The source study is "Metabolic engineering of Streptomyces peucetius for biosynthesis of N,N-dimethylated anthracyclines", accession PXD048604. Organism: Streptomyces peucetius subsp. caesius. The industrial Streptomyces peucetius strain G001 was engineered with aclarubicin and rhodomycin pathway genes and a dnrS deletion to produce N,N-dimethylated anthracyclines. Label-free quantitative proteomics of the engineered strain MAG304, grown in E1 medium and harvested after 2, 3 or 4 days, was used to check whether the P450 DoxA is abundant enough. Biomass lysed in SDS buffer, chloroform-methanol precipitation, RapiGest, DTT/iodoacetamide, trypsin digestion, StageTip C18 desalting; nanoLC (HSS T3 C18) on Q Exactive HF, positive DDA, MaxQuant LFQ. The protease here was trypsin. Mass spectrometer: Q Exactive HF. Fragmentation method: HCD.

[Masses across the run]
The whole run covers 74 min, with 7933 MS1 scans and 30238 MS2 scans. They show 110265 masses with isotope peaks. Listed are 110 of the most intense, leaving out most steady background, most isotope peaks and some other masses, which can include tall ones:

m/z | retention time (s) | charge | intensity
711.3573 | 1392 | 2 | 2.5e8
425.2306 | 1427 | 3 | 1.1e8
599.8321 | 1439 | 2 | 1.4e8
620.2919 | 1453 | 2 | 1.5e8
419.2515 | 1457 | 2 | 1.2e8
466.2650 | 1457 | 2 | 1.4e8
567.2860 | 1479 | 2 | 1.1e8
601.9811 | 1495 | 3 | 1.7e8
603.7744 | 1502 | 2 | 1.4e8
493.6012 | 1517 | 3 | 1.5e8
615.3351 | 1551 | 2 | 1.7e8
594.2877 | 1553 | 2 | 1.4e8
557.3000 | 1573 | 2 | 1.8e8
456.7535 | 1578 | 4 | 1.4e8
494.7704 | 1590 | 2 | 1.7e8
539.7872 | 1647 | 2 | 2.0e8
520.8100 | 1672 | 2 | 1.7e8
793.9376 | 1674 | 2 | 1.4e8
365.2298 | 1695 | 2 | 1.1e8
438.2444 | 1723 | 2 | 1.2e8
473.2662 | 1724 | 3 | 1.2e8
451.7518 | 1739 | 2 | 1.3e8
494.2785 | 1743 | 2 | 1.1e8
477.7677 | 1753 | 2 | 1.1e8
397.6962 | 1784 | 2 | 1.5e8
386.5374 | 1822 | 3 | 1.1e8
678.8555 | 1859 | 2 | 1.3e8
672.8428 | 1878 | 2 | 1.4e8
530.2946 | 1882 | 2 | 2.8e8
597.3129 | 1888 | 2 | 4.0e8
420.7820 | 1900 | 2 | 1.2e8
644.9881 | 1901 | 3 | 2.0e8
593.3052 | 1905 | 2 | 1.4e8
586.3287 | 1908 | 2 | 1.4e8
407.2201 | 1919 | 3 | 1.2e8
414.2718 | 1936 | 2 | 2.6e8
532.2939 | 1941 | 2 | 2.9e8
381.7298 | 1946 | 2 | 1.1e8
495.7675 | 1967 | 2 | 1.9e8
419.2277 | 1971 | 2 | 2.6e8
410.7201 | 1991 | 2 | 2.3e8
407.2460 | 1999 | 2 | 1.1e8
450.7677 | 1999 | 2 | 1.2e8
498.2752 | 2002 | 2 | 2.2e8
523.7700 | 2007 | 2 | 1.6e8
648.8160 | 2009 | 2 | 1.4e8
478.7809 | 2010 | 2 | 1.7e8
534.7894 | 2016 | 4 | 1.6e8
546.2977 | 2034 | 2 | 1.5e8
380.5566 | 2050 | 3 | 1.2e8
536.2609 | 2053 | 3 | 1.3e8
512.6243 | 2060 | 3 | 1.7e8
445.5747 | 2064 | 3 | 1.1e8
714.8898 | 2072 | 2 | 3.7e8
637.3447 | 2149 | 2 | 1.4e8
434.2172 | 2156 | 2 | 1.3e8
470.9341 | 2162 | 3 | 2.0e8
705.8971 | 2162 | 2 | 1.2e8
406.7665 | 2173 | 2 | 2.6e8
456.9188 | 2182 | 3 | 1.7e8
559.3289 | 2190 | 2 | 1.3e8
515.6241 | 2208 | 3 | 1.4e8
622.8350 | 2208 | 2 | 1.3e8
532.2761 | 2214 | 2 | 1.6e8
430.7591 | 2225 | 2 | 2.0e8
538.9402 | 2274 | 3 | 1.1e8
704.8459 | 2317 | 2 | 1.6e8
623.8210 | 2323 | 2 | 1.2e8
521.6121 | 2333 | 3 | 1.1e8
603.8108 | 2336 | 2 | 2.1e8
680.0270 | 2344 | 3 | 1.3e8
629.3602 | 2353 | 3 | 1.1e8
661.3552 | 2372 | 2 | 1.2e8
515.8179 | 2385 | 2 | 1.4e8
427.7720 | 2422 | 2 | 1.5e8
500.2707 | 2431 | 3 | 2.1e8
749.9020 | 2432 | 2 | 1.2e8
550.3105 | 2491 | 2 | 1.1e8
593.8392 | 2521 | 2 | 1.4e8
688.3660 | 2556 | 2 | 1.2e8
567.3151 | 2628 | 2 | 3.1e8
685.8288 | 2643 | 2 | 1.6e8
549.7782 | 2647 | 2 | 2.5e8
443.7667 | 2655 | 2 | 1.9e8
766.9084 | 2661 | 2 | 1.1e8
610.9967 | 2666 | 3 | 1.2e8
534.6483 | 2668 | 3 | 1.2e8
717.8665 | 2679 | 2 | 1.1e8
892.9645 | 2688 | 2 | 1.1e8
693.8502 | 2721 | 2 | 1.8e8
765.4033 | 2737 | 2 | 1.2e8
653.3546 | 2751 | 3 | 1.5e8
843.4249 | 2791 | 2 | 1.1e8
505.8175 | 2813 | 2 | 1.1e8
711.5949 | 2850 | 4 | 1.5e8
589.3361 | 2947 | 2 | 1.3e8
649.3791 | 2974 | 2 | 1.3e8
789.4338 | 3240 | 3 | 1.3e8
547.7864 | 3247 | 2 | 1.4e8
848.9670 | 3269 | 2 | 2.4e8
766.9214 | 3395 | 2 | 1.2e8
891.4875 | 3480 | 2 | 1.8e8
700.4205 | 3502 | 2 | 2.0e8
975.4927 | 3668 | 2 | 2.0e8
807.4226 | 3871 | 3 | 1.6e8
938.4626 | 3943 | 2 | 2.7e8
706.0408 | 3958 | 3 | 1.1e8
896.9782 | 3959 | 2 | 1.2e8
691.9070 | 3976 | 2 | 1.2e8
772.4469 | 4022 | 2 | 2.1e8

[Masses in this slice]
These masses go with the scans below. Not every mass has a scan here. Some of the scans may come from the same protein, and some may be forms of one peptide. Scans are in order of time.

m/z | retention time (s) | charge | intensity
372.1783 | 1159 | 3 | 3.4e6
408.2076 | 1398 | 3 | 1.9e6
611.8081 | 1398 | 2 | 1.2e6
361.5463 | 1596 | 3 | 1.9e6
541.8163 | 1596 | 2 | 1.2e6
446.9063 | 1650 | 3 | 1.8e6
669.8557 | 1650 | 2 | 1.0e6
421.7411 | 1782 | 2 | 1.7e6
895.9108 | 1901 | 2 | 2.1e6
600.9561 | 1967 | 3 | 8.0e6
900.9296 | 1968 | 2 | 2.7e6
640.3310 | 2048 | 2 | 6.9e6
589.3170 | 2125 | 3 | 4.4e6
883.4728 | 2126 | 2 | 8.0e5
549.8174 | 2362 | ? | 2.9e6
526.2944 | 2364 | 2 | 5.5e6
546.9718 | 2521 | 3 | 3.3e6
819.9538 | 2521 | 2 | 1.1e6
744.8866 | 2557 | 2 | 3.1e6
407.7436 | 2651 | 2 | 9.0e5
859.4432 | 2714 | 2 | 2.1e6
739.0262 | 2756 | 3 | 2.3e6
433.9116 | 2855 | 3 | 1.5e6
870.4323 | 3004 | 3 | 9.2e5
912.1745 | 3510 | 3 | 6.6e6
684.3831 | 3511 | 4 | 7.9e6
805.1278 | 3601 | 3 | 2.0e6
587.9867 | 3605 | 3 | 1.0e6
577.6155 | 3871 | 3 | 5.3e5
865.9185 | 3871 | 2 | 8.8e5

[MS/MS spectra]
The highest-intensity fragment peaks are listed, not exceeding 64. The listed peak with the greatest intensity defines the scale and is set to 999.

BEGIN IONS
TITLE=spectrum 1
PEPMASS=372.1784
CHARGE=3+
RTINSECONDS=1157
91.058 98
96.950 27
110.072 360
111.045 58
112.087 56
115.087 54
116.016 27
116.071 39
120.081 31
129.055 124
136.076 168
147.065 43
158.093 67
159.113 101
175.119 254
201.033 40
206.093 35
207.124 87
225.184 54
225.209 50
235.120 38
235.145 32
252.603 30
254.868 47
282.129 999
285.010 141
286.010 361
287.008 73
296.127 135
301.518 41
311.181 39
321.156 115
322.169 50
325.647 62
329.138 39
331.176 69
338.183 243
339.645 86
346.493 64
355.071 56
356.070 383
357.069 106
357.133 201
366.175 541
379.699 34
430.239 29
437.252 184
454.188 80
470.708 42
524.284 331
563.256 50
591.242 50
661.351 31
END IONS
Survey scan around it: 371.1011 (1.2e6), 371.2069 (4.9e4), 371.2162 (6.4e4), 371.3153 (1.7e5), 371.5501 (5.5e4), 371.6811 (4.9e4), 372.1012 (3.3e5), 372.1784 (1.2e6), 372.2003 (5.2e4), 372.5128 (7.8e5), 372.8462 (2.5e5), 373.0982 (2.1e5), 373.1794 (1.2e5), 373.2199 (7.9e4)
Match: C[+39.9949]GRPHSVYR - more likely than not
From: Small ribosomal subunit protein uS14 (rpsZ, A0ABY6ICG1), if the peptide is right
Ions assigned:
- 110.072: H immonium
- 112.087: R-NH3 immonium
- 116.016: a1
- 136.076: Y immonium
- 158.093: y1-NH3
- 175.119: y1
- 201.033: b2
- 207.124: internal-PH-CO
- 235.120: internal-PH
- 296.127: b5++
- 311.181: internal-GRP
- 321.156: y2-NH3
- 322.169: y5-H2O++
- 329.138: a3
- 331.176: y5++
- 338.183: y2
- 339.645: b6++
- 357.133: b3
- 366.175: prec-H2O+++
- 379.699: y6++
- 437.252: y3
- 454.188: b4
- 470.708: b8++
- 524.284: y4
- 563.256: a5
- 591.242: b5
- 661.351: y5

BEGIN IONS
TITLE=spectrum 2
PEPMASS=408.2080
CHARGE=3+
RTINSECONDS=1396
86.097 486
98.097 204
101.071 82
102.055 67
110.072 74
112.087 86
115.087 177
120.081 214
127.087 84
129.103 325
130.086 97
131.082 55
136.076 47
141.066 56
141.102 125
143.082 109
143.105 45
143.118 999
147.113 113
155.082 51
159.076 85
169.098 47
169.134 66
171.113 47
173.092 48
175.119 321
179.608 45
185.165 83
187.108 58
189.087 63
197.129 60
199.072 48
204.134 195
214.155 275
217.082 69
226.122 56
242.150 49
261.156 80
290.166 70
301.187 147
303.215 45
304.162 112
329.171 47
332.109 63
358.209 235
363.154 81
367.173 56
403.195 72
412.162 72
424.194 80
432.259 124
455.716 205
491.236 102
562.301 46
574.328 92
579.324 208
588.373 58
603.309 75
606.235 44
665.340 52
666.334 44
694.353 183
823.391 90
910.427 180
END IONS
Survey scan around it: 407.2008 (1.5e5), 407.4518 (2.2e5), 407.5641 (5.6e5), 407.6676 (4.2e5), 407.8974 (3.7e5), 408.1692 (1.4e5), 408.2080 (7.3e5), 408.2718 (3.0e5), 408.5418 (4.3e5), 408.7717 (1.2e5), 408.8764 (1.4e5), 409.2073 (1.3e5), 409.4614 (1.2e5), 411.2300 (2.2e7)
Match: [+57.0215]-IAASEDFKER - highly likely
Ions assigned:
- 86.097: L/I immonium
- 102.055: E immonium
- 112.087: R-NH3 immonium
- 115.087: internal-AA-CO
- 120.081: F immonium
- 131.082: internal-AS-CO
- 141.066: internal-AS-H2O
- 143.082: internal-AA
- 143.118: a1
- 159.076: internal-AS
- 171.113: b1
- 175.119: y1
- 189.087: internal-SE-CO
- 199.072: internal-SE-H2O
- 214.155: a2
- 217.082: internal-SE
- 242.150: b2
- 290.166: y4++
- 304.162: y2
- 332.109: internal-SED
- 403.195: y6-H2O++
- 432.259: y3
- 455.716: y7++
- 491.236: y8++
- 562.301: y4-NH3
- 579.324: y4
- 694.353: y5
- 823.391: y6
- 910.427: y7

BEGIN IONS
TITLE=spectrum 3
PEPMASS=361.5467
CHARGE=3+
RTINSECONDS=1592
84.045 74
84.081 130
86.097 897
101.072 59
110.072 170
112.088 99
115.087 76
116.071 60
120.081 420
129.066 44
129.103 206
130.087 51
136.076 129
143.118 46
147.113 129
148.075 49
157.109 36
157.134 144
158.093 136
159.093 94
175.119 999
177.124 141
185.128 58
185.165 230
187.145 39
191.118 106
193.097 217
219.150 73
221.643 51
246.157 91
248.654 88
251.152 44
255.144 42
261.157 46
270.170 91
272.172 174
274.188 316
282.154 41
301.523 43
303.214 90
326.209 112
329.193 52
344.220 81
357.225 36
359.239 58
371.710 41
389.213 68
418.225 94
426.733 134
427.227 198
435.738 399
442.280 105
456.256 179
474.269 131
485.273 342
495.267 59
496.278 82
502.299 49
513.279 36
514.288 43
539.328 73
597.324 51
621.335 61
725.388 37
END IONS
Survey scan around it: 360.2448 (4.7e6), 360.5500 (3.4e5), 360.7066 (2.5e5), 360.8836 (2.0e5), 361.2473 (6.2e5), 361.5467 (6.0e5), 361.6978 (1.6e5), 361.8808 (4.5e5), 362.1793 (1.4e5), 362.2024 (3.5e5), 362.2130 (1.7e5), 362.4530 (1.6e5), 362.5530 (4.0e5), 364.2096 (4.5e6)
Match: LVQQWRPR - almost certain
From: Putative cytochrome P450 (cyp0831, Q70AR7)
Ions assigned:
- 84.045: Q-NH3 immonium
- 86.097: L/I immonium
- 101.072: Q immonium
- 112.088: R-NH3 immonium
- 157.109: y1-H2O
- 158.093: y1-NH3
- 159.093: W immonium
- 175.119: y1
- 185.165: a2
- 255.144: y2-NH3
- 272.172: y2
- 371.710: y5++
- 427.227: y6-NH3++
- 435.738: y6++
- 485.273: y7++
- 597.324: y4-NH3
- 725.388: y5-NH3

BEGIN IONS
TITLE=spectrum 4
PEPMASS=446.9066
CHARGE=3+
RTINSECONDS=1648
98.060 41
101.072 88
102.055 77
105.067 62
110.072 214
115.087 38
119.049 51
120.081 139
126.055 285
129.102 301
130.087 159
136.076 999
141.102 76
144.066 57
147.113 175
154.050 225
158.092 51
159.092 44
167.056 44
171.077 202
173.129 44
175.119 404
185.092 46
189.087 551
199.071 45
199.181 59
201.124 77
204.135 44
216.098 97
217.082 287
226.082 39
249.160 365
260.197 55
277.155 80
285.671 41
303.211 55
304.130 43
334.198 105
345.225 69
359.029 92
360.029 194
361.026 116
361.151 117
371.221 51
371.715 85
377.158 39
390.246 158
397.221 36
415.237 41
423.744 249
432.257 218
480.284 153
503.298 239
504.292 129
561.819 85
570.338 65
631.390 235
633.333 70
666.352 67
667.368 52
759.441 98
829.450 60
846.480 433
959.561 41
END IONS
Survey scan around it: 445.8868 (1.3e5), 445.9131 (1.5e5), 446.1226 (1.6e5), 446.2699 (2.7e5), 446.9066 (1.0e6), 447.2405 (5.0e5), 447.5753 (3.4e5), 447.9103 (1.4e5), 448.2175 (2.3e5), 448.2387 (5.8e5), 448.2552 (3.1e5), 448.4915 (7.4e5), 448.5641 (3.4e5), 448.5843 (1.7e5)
Match: SEYLSQQLSKR - almost certain
Ions assigned:
- 101.072: Q immonium
- 102.055: E immonium
- 136.076: Y immonium
- 158.092: y1-NH3
- 173.129: internal-LS-CO
- 175.119: y1
- 189.087: a2
- 199.071: b2-H2O
- 201.124: internal-LS
- 216.098: internal-SQ
- 217.082: b2
- 249.160: internal-YL-CO
- 277.155: internal-YL
- 303.211: y2
- 371.221: y6-H2O++
- 371.715: y6-NH3++
- 390.246: y3
- 423.744: y7++
- 480.284: y8++
- 561.819: y9++
- 631.390: y5
- 759.441: y6
- 829.450: y7-NH3
- 846.480: y7
- 959.561: y8

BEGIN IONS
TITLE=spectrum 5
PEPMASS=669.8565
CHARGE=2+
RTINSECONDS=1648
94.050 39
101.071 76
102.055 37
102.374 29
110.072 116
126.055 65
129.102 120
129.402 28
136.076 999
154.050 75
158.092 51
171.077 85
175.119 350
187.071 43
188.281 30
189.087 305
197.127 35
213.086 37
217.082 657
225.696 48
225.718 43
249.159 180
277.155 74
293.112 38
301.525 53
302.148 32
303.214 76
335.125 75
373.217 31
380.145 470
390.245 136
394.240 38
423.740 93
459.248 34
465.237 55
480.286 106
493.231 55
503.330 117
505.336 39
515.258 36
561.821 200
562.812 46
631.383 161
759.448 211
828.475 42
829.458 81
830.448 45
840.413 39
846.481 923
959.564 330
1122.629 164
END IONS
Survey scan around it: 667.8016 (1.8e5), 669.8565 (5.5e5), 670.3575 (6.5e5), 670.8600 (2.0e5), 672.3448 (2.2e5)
Same neutral mass as scan 4, at another charge and at about the same time. The peaks in common include that scan's y3, y5, y6, y7, y7++, y8, y8++ and y9++.
Match: SEYLSQQLSKR - almost certain
Ions assigned:
- 101.071: Q immonium
- 102.055: E immonium
- 136.076: Y immonium
- 158.092: y1-NH3
- 175.119: y1
- 189.087: a2
- 217.082: b2
- 249.159: internal-YL-CO
- 277.155: internal-YL
- 293.112: internal-EY
- 303.214: y2
- 373.217: y3-NH3
- 380.145: b3
- 390.245: y3
- 423.740: y7++
- 465.237: a4
- 480.286: y8++
- 493.231: b4
- 503.330: y4
- 561.821: y9++
- 631.383: y5
- 759.448: y6
- 828.475: y7-H2O
- 829.458: y7-NH3
- 846.481: y7
- 959.564: y8
- 1122.629: y9

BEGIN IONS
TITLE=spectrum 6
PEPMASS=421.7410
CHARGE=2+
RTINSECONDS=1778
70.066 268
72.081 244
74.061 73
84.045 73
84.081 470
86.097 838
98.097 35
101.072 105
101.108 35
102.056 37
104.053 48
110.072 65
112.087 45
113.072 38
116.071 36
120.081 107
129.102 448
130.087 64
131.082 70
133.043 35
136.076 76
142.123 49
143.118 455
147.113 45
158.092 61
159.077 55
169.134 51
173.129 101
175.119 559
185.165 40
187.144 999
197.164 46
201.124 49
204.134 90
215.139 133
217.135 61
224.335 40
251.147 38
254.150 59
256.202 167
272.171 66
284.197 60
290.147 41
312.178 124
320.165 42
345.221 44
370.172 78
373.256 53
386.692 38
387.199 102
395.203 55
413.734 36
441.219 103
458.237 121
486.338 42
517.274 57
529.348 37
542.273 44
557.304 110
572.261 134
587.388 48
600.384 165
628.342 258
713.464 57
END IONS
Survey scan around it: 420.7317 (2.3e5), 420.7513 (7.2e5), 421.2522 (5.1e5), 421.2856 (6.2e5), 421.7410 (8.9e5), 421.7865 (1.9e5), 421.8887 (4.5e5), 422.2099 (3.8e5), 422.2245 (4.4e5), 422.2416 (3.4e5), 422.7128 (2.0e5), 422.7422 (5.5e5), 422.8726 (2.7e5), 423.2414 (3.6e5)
Match: TIAGIPDR - more likely than not
Ions assigned:
- 70.066: P immonium
- 74.061: a1
- 86.097: L/I immonium
- 112.087: R-NH3 immonium
- 158.092: y1-NH3
- 175.119: y1
- 187.144: a2
- 215.139: b2
- 290.147: y2
- 370.172: y3-NH3
- 387.199: y3
- 557.304: y5
- 628.342: y6

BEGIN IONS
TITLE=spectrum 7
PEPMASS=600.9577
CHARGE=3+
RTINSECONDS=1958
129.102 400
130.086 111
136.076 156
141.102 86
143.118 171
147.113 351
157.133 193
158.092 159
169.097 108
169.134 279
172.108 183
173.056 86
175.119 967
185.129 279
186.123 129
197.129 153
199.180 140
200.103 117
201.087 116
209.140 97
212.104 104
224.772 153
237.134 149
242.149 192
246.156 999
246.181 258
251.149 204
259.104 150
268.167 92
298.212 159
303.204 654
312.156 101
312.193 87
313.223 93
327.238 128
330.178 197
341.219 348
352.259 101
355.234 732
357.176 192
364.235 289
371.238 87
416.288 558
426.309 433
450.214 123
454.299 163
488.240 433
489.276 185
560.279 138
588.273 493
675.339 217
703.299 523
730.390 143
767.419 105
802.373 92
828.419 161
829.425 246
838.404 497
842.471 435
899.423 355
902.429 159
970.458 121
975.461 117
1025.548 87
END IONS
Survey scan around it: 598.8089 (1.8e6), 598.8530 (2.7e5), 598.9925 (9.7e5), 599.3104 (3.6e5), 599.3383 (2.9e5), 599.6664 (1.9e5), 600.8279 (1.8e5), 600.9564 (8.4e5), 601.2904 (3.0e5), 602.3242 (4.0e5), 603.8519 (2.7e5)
Match: DGPPEVHVAPVDGGPSDR - highly likely
Ions assigned:
- 158.092: y1-NH3
- 173.056: b2
- 175.119: y1
- 450.214: y9++
- 588.273: y6
- 703.299: y7
- 802.373: y8
- 899.423: y9
- 902.429: b9
- 970.458: y10

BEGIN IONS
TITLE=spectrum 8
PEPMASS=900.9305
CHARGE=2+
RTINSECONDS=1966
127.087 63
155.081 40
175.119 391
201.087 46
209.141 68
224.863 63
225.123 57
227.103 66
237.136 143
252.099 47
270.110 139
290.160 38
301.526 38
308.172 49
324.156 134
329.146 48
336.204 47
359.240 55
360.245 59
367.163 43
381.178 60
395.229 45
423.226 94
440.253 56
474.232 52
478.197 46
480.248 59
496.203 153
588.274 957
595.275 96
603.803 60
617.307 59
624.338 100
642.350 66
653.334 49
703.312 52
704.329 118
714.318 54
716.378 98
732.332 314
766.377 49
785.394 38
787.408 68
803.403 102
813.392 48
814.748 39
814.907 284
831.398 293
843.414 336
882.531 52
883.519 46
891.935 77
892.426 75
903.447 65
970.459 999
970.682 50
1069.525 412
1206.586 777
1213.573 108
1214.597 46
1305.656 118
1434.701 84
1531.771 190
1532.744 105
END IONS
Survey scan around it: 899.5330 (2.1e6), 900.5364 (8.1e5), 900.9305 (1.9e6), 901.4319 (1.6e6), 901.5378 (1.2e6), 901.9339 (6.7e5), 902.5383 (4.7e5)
Same neutral mass as scan 7, at another charge and at about the same time. Shared peaks include that scan's y1, y6, y7 and y10.
Match: DGPPEVHVAPVDGGPSDR - almost certain
Ions assigned:
- 127.087: internal-GP-CO
- 155.081: internal-GP
- 175.119: y1
- 209.141: internal-VH-CO
- 227.103: internal-PE
- 237.136: internal-VH
- 252.099: b3-H2O
- 270.110: b3
- 308.172: internal-HVA
- 324.156: internal-PPE
- 329.146: internal-VDGG
- 336.204: internal-VHV
- 367.163: b4
- 381.178: internal-GPPE
- 423.226: internal-PPEV
- 474.232: y4
- 478.197: b5-H2O
- 496.203: b5
- 588.274: y6
- 595.275: b6
- 603.803: y12++
- 653.334: y13++
- 703.312: y7
- 714.318: b7-H2O
- 732.332: b7
- 766.377: y15++
- 803.403: a8
- 813.392: b8-H2O
- 814.907: y16++
- 831.398: b8
- 843.414: y17++
- 891.935: prec-H2O++
- 892.426: prec-NH3++
- 970.459: y10
- 1069.525: y11
- 1206.586: y12
- 1213.573: b12
- 1305.656: y13
- 1434.701: y14
- 1531.771: y15

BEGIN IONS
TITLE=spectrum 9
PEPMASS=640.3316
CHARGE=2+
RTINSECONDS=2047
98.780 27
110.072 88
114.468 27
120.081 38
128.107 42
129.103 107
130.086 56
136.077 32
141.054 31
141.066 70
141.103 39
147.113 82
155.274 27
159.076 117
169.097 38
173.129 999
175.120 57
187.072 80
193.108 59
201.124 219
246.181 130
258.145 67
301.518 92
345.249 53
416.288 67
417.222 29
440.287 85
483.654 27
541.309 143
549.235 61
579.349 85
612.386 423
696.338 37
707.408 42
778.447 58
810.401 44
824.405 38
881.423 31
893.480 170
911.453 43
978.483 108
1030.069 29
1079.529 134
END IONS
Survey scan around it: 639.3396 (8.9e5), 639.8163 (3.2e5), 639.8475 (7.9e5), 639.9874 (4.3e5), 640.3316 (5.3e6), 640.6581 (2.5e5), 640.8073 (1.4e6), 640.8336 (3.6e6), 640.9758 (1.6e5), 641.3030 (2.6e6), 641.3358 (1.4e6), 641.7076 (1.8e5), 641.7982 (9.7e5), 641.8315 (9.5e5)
Match: SLGEDAQYAVVK - almost certain
Ions assigned:
- 129.103: y1-H2O
- 130.086: y1-NH3
- 136.077: Y immonium
- 147.113: y1
- 159.076: internal-GE-CO
- 173.129: a2
- 187.072: internal-GE
- 201.124: b2
- 246.181: y2
- 258.145: b3
- 345.249: y3
- 416.288: y4
- 579.349: y5
- 707.408: y6
- 778.447: y7
- 893.480: y8
- 1079.529: y10

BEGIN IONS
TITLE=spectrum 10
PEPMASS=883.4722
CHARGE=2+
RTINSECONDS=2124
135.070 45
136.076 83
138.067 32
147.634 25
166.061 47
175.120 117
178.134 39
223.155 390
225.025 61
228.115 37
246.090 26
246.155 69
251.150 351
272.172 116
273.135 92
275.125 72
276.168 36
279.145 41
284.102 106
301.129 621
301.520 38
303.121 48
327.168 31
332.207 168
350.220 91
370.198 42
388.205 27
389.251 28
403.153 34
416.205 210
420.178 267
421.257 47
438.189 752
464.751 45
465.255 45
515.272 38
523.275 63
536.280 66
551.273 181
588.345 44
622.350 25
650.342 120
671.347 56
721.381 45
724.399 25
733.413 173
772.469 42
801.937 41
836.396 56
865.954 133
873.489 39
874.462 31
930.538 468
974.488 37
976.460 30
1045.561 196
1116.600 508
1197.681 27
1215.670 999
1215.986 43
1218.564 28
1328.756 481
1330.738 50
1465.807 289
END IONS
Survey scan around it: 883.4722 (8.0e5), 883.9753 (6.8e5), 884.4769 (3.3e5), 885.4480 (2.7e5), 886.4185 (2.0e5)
Match: YHHIVADGTAIAQITR - almost certain
Ions assigned:
- 136.076: Y immonium
- 175.120: y1
- 223.155: internal-HI-CO
- 251.150: internal-HI
- 273.135: a2
- 275.125: internal-HH
- 276.168: y2
- 301.129: b2
- 350.220: internal-HIV
- 389.251: y3
- 420.178: b3-H2O
- 421.257: internal-HIVA
- 438.189: b3
- 523.275: a4
- 551.273: b4
- 588.345: y5
- 622.350: a5
- 650.342: b5
- 721.381: b6
- 724.399: y14-H2O++
- 733.413: y14++
- 772.469: y7
- 801.937: y15++
- 836.396: b7
- 874.462: prec-H2O++
- 930.538: y9
- 976.460: b9-H2O
- 1045.561: y10
- 1116.600: y11
- 1215.670: y12
- 1328.756: y13
- 1465.807: y14

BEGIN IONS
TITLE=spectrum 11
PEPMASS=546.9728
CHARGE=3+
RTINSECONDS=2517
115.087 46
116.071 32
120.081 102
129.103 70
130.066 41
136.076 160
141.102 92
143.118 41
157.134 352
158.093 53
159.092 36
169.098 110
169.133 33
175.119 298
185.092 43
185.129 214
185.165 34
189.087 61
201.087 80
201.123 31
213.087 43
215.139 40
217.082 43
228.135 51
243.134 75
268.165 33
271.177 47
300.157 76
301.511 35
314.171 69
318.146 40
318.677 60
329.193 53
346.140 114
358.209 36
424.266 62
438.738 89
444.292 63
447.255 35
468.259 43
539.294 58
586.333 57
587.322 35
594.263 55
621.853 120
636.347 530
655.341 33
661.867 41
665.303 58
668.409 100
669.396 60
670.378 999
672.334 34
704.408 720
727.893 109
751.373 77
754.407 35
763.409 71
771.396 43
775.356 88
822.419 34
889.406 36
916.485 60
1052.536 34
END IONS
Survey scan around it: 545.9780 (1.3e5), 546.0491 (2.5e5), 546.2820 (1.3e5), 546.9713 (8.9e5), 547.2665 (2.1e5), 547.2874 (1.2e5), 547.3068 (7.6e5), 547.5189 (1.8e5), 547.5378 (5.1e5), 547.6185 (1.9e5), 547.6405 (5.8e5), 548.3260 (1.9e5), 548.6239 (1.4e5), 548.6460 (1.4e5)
Match: LADPAVRPDPYGVLR - almost certain
From: Putative cytochrome P450 (cyp0831, Q70AR7)
Ions assigned:
- 136.076: Y immonium
- 141.102: internal-PA-CO
- 157.134: a2
- 158.093: y1-NH3
- 169.098: internal-PA
- 175.119: y1
- 185.092: internal-DP-CO
- 185.129: b2
- 213.087: internal-DP
- 268.165: internal-PAV
- 271.177: y2-NH3
- 300.157: b3
- 318.146: internal-PYG
- 424.266: internal-PAVR
- 444.292: y4
- 447.255: y12+++
- 468.259: internal-VRPD
- 586.333: y10++
- 621.853: y11++
- 636.347: internal-PAVRPD
- 661.867: y12-NH3++
- 670.378: y12++
- 704.408: y6
- 727.893: y13++
- 754.407: y14-H2O++
- 763.409: y14++
- 916.485: y8

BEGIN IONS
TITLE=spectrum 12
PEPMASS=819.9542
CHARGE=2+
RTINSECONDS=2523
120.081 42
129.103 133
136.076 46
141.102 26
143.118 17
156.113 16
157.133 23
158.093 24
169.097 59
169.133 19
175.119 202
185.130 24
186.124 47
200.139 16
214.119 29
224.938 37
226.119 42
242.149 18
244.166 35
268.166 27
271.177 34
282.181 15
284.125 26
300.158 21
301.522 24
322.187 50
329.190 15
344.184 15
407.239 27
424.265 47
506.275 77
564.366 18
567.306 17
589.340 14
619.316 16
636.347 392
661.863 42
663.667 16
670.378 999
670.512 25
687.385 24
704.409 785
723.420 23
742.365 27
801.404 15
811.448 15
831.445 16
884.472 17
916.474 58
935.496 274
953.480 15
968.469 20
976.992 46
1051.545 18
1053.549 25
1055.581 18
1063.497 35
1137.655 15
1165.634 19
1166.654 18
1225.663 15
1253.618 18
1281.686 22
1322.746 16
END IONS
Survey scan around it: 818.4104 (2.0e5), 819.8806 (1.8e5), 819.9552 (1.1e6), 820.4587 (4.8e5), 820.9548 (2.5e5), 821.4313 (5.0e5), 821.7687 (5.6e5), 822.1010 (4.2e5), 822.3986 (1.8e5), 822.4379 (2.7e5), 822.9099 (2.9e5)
The same neutral mass as scan 11, at another charge and at about the same time. Shared peaks include that scan's b2, b3, y1, y6, y8 and y12++.
Match: LADPAVRPDPYGVLR - highly likely
From: Putative cytochrome P450 (cyp0831, Q70AR7)
Ions assigned:
- 136.076: Y immonium
- 141.102: internal-PA-CO
- 157.133: a2
- 158.093: y1-NH3
- 169.097: internal-PA
- 175.119: y1
- 185.130: b2
- 268.166: internal-PAV
- 271.177: y2-NH3
- 284.125: internal-ADP
- 300.158: b3
- 424.265: internal-PAVR
- 567.306: b6
- 636.347: internal-PAVRPD
- 661.863: y12-NH3++
- 670.378: y12++
- 687.385: y6-NH3
- 704.409: y6
- 723.420: b7
- 811.448: prec-NH3++
- 916.474: y8
- 935.496: b9
- 1055.581: y9-NH3
- 1225.663: y11-NH3
- 1322.746: y12-NH3

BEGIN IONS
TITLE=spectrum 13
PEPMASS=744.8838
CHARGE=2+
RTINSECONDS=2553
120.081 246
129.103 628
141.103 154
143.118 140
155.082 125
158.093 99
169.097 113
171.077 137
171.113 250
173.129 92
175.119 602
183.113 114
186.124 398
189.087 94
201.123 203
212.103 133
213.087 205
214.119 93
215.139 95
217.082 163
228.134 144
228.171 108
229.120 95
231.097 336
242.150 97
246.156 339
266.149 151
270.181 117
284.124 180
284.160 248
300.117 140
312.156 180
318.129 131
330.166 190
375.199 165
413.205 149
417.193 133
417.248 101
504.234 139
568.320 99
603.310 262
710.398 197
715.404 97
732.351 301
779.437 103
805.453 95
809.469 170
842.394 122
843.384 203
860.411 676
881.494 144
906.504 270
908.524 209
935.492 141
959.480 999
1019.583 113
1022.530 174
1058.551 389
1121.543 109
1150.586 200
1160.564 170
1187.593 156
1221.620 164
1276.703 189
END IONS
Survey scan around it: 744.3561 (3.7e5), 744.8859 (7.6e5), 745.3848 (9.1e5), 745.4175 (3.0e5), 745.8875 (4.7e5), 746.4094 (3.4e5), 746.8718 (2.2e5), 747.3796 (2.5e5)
Match: LSTEVVQEVEEAR - almost certain
From: Putative cytochrome P450 (cyp0831, Q70AR7)
Ions assigned:
- 158.093: y1-NH3
- 171.077: internal-ST-H2O
- 173.129: a2
- 175.119: y1
- 183.113: b2-H2O
- 189.087: internal-ST
- 201.123: b2
- 213.087: internal-TE-H2O
- 228.134: internal-VQ
- 229.120: internal-EV
- 231.097: internal-TE
- 246.156: y2
- 284.160: b3-H2O
- 300.117: internal-STE-H2O
- 312.156: internal-TEV-H2O
- 318.129: internal-STE
- 330.166: internal-TEV
- 375.199: y3
- 413.205: b4-H2O
- 603.310: y5
- 732.351: y6
- 842.394: y7-H2O
- 843.384: y7-NH3
- 860.411: y7
- 959.480: y8
- 1058.551: y9
- 1187.593: y10

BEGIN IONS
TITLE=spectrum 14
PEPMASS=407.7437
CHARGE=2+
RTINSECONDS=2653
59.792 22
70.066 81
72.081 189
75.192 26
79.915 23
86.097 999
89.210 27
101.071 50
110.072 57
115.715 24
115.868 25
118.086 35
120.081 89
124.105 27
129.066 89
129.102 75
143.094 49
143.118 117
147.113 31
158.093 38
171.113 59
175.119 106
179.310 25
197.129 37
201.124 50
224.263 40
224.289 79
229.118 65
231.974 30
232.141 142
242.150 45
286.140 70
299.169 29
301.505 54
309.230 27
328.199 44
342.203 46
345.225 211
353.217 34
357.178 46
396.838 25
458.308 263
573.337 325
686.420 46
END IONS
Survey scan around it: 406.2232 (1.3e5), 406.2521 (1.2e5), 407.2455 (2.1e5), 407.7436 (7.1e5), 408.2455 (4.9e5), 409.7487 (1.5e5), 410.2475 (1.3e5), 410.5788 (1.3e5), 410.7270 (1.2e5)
Match: AGLDLAVR - more likely than not / QLDLGLR - less likely
Different peptides fit this precursor.
Ions assigned (best match):
- 72.081: V immonium
- 86.097: L/I immonium
- 101.071: a2
- 129.066: b2
- 143.118: internal-GL-CO
- 158.093: y1-NH3
- 171.113: internal-GL
- 175.119: y1
- 201.124: internal-LD-CO
- 229.118: internal-LD
- 242.150: b3
- 286.140: internal-GLD
- 328.199: y3-NH3
- 342.203: internal-LDL
- 345.225: y3
- 357.178: b4
- 458.308: y4
- 573.337: y5
- 686.420: y6

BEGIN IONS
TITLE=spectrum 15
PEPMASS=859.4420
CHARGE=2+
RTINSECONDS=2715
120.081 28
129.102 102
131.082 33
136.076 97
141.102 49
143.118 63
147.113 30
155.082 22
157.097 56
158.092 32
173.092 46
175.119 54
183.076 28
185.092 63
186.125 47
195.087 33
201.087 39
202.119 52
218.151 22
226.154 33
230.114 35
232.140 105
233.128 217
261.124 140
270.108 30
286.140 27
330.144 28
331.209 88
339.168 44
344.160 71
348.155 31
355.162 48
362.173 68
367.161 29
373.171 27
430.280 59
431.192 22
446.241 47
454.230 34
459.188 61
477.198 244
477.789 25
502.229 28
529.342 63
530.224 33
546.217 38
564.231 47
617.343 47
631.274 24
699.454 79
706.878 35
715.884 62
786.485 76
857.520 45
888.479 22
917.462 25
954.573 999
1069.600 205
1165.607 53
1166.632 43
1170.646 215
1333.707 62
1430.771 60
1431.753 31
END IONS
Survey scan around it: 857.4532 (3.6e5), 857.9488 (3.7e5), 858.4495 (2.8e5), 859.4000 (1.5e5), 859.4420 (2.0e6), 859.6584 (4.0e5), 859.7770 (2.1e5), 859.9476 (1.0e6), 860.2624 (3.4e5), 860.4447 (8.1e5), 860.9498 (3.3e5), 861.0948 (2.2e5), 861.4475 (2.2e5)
Match: EASPYTDPASGIVVVGR - almost certain
From: Putative cytochrome P450 (cyp0831, Q70AR7)
Ions assigned:
- 129.102: internal-VG-CO
- 136.076: Y immonium
- 157.097: internal-VG
- 158.092: y1-NH3
- 173.092: a2
- 175.119: y1
- 183.076: b2-H2O
- 185.092: internal-SP
- 201.087: b2
- 232.140: y2
- 233.128: internal-PY-CO
- 261.124: internal-PY
- 270.108: b3-H2O
- 330.144: internal-SPY-H2O
- 331.209: y3
- 344.160: internal-PYT-H2O
- 348.155: internal-SPY
- 362.173: internal-PYT
- 367.161: b4-H2O
- 430.280: y4
- 477.198: internal-PYTD
- 477.789: y10++
- 529.342: y5
- 530.224: b5-H2O
- 631.274: b6-H2O
- 699.454: y7
- 706.878: y14-H2O++
- 715.884: y14++
- 786.485: y8
- 857.520: y9
- 954.573: y10
- 1069.600: y11
- 1170.646: y12
- 1333.707: y13
- 1430.771: y14

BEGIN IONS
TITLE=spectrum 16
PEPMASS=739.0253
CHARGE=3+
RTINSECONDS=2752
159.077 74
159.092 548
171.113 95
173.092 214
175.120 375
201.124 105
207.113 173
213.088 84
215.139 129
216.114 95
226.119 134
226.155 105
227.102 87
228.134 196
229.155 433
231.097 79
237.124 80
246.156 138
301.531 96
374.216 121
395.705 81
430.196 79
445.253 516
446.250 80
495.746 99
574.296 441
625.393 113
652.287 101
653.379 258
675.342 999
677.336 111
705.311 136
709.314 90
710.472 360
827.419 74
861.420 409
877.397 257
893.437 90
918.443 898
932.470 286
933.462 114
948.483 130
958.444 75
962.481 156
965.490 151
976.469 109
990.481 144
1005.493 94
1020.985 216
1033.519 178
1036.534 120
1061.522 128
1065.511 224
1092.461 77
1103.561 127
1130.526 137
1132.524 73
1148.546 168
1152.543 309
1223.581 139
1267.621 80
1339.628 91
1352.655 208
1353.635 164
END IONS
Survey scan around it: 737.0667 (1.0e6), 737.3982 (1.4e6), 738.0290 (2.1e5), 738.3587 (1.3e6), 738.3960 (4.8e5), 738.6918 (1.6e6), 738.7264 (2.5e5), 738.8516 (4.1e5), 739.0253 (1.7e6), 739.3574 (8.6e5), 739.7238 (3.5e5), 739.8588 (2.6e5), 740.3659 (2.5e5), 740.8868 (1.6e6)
Match: ATYC[+57.0215]RPQIASFGWTEAQAR as its M+2 isotope - almost certain
Ions assigned:
- 159.077: internal-AS
- 159.092: W immonium
- 173.092: b2
- 175.120: y1
- 213.088: internal-TE-H2O
- 226.119: internal-PQ
- 231.097: internal-TE
- 246.156: y2
- 374.216: y3
- 430.196: b7-H2O++
- 445.253: y4
- 495.746: b8++
- 574.296: y5
- 652.287: b5
- 675.342: y6
- 861.420: y7
- 877.397: b7
- 918.443: y8
- 962.481: a8
- 990.481: b8
- 1020.985: y17++
- 1033.519: a9
- 1061.522: b9
- 1065.511: y9
- 1148.546: b10
- 1152.543: y10
- 1223.581: y11
- 1352.655: b12

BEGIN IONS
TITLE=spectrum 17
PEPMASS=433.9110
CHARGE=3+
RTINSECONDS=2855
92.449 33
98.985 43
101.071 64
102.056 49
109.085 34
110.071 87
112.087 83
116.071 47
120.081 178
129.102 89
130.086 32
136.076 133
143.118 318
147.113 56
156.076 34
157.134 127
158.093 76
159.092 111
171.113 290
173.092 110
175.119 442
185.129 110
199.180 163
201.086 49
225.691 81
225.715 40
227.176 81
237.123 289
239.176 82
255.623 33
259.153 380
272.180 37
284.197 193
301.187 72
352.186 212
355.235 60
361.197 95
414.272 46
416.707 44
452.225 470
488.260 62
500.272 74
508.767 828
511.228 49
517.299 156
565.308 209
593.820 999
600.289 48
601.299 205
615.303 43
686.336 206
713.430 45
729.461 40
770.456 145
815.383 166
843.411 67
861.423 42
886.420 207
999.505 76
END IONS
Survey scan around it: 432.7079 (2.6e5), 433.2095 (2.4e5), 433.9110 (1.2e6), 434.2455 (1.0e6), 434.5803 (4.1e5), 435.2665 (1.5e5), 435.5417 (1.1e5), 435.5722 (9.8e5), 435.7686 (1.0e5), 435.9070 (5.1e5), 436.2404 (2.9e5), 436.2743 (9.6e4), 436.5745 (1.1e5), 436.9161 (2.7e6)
Match: LGLLAEADRWR - almost certain
Ions assigned:
- 102.056: E immonium
- 112.087: R-NH3 immonium
- 143.118: a2
- 157.134: internal-LA-CO
- 158.093: y1-NH3
- 159.092: W immonium
- 171.113: b2
- 173.092: internal-AE-CO
- 175.119: y1
- 185.129: internal-LA
- 199.180: internal-LL-CO
- 201.086: internal-AE
- 227.176: internal-LL
- 259.153: y3++
- 284.197: b3
- 352.186: y5++
- 355.235: internal-GLLA
- 361.197: y2
- 416.707: y6++
- 452.225: y7++
- 500.272: y3-NH3
- 508.767: y8++
- 517.299: y3
- 565.308: y9++
- 593.820: y10++
- 615.303: y4-NH3
- 686.336: y5-NH3
- 815.383: y6-NH3
- 886.420: y7-NH3
- 999.505: y8-NH3

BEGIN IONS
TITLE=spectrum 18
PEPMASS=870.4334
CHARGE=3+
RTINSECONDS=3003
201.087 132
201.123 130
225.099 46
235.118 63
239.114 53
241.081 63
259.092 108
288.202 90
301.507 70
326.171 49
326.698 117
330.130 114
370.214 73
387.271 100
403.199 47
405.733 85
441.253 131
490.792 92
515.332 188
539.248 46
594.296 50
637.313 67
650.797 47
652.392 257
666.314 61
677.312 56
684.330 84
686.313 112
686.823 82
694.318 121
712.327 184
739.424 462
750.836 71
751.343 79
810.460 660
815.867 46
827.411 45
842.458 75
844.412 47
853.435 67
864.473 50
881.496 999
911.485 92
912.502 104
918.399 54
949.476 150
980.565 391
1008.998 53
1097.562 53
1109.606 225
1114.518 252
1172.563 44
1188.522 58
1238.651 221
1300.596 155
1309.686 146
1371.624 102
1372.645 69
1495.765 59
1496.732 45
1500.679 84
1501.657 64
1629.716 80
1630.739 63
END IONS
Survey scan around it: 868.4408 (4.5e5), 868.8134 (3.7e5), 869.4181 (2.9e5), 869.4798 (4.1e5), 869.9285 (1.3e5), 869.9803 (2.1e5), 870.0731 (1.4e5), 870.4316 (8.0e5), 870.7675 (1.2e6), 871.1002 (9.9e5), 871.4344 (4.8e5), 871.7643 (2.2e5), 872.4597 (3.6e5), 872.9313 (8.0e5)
Match: unassigned

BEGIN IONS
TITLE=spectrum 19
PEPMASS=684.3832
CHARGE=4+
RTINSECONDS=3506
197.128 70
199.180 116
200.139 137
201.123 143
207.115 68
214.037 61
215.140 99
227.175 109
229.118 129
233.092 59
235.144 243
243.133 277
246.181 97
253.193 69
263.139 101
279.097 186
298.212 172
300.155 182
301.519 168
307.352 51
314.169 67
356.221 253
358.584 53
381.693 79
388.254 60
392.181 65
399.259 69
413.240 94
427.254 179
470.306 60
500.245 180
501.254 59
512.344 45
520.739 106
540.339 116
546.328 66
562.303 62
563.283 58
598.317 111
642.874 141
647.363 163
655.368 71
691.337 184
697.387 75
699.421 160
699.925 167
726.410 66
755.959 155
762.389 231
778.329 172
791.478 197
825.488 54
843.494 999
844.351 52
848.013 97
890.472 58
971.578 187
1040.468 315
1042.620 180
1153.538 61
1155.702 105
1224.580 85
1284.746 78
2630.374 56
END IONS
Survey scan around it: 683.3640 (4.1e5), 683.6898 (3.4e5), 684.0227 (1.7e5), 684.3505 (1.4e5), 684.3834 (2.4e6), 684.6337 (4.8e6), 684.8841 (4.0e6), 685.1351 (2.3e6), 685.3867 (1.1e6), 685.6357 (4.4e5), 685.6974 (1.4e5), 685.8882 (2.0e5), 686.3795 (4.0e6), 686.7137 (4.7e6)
Match: YVKGNEAYDLALLELAKPVTGTAAVK - almost certain
Ions assigned:
- 197.128: internal-PV
- 199.180: internal-LL-CO
- 200.139: internal-AK
- 201.123: internal-VT
- 215.140: internal-LE-CO
- 227.175: internal-LL
- 229.118: internal-DL
- 235.144: a2
- 243.133: internal-LE
- 246.181: y2
- 263.139: b2
- 279.097: internal-YD
- 298.212: internal-LAL
- 300.155: internal-DLA
- 314.169: internal-ELA
- 381.693: b7++
- 388.254: y4
- 392.181: internal-YDL
- 413.240: y9-H2O++
- 427.254: internal-ALLE
- 520.739: b9++
- 546.328: y6
- 562.303: b5
- 642.874: y13++
- 647.363: y7
- 691.337: b6
- 699.421: y14++
- 699.925: y14++ iso1
- 755.959: y15++
- 762.389: b7
- 791.478: y16++
- 825.488: y9-H2O
- 843.494: y9
- 848.013: y17++
- 971.578: y10
- 1040.468: b9
- 1042.620: y11
- 1153.538: b10
- 1155.702: y12
- 1224.580: b11
- 1284.746: y13

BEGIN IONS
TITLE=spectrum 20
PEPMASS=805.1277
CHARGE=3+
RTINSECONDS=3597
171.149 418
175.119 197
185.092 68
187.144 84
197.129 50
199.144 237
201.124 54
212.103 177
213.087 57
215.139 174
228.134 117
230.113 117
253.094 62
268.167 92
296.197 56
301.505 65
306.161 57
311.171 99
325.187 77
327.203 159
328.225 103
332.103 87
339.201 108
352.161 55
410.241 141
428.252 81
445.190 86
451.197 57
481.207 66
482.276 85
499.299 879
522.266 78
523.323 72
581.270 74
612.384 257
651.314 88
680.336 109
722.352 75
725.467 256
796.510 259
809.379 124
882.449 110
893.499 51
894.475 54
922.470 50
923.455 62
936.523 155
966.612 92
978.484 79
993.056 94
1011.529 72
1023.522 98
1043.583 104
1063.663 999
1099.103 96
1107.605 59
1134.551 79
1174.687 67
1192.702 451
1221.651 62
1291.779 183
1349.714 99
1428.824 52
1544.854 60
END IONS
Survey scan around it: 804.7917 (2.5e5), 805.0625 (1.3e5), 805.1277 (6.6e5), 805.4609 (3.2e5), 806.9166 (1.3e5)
Match: unidentified

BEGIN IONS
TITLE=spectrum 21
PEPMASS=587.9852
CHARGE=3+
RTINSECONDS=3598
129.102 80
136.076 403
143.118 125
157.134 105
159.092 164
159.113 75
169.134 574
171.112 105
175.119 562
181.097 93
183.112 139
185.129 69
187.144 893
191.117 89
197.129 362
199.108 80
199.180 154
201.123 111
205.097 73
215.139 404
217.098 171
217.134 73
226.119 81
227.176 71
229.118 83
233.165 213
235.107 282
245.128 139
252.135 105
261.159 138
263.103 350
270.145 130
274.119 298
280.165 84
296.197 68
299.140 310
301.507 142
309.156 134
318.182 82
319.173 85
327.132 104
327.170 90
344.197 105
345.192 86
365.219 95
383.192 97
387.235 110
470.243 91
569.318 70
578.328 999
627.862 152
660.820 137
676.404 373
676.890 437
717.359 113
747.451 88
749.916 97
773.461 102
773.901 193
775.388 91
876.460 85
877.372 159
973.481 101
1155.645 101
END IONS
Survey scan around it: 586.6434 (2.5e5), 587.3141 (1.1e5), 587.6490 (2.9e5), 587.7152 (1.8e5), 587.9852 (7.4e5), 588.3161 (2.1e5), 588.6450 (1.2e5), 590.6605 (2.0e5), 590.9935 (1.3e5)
Match: FDFPVPVADVTELRR as its M+1 isotope - more likely than not
Ions assigned:
- 175.119: y1
- 235.107: a2
- 263.103: b2
- 296.197: internal-VPV
- 344.197: internal-FPV
- 383.192: internal-PVAD
- 387.235: y6++
- 569.318: y10-H2O++
- 578.328: y10++
- 627.862: y11++
- 749.916: y13++
- 773.461: y6
- 1155.645: y10

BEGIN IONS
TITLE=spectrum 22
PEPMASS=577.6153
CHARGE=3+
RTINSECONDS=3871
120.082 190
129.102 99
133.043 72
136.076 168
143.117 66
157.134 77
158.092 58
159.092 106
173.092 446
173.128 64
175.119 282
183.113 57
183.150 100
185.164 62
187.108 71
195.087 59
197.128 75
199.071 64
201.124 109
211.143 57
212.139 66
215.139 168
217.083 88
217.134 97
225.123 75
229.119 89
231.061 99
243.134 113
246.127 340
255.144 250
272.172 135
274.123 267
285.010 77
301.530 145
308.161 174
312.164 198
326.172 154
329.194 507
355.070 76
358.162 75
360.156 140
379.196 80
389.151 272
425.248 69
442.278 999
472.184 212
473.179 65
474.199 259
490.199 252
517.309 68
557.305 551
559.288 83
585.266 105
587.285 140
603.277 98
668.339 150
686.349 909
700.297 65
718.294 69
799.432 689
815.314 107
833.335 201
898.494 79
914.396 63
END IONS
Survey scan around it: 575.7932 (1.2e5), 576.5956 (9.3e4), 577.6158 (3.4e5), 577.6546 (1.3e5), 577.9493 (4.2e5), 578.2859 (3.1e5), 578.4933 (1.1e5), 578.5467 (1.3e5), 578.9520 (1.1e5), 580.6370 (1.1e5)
Match: C[+57.0215]LDTIDDVIEDLGPR - almost certain
Ions assigned:
- 133.043: a1
- 158.092: y1-NH3
- 175.119: y1
- 197.128: internal-TI-H2O
- 199.071: internal-DT-H2O
- 201.124: internal-LD-CO
- 215.139: internal-TI
- 217.083: internal-DT
- 225.123: internal-IE-H2O
- 229.119: internal-LD
- 231.061: internal-DD
- 243.134: internal-IE
- 246.127: a2
- 255.144: y2-NH3
- 272.172: y2
- 274.123: b2
- 312.164: y3-NH3
- 329.194: y3
- 358.162: internal-IED
- 389.151: b3
- 425.248: y4-NH3
- 442.278: y4
- 472.184: b4-H2O
- 490.199: b4
- 557.305: y5
- 585.266: b5-H2O
- 603.277: b5
- 668.339: y6-H2O
- 686.349: y6
- 700.297: b6-H2O
- 799.432: y7
- 833.335: b7
- 898.494: y8
- 914.396: b8-H2O

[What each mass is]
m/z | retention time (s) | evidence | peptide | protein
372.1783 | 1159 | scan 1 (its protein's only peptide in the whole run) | C[+39.9949]GRPHSVYR (uncertain) | rpsZ, if the peptide is right (rests on one peptide)
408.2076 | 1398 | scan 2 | [+57.0215]-IAASEDFKER | -
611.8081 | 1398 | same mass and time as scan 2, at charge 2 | [+57.0215]-IAASEDFKER | -
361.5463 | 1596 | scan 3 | LVQQWRPR | Putative cytochrome P450 (Q70AR7)
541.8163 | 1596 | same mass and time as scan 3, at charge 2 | LVQQWRPR | Putative cytochrome P450 (Q70AR7)
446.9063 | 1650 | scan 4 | SEYLSQQLSKR | -
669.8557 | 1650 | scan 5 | SEYLSQQLSKR | -
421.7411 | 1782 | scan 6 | TIAGIPDR (uncertain) | -
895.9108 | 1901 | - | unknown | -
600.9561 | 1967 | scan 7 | DGPPEVHVAPVDGGPSDR | -
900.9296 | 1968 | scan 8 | DGPPEVHVAPVDGGPSDR | -
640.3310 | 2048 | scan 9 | SLGEDAQYAVVK | -
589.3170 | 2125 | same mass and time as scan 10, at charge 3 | YHHIVADGTAIAQITR | -
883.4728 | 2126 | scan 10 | YHHIVADGTAIAQITR | -
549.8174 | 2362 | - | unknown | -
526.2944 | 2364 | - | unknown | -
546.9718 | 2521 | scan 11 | LADPAVRPDPYGVLR | Putative cytochrome P450 (Q70AR7)
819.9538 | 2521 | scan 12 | LADPAVRPDPYGVLR | Putative cytochrome P450 (Q70AR7)
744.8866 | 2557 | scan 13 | LSTEVVQEVEEAR | Putative cytochrome P450 (Q70AR7)
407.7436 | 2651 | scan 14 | AGLDLAVR (uncertain) | -
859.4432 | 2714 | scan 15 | EASPYTDPASGIVVVGR | Putative cytochrome P450 (Q70AR7)
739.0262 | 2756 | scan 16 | ATYC[+57.0215]RPQIASFGWTEAQAR as its M+2 isotope | -
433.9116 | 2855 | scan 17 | LGLLAEADRWR | -
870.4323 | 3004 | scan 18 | unknown | -
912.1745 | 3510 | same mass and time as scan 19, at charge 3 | YVKGNEAYDLALLELAKPVTGTAAVK | -
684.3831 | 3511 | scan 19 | YVKGNEAYDLALLELAKPVTGTAAVK | -
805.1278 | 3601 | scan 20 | unknown | -
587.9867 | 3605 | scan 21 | FDFPVPVADVTELRR as its M+1 isotope (uncertain) | -
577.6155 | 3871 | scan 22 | C[+57.0215]LDTIDDVIEDLGPR | -
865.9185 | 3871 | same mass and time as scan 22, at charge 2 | C[+57.0215]LDTIDDVIEDLGPR | -

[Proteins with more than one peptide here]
- Scans 3, 11, 12, 13 and 15: 4 peptides of Putative cytochrome P450 (cyp0831, Q70AR7). These scans cover residues 12-26, 30-46, 100-107 and 175-187 of its 419 residues.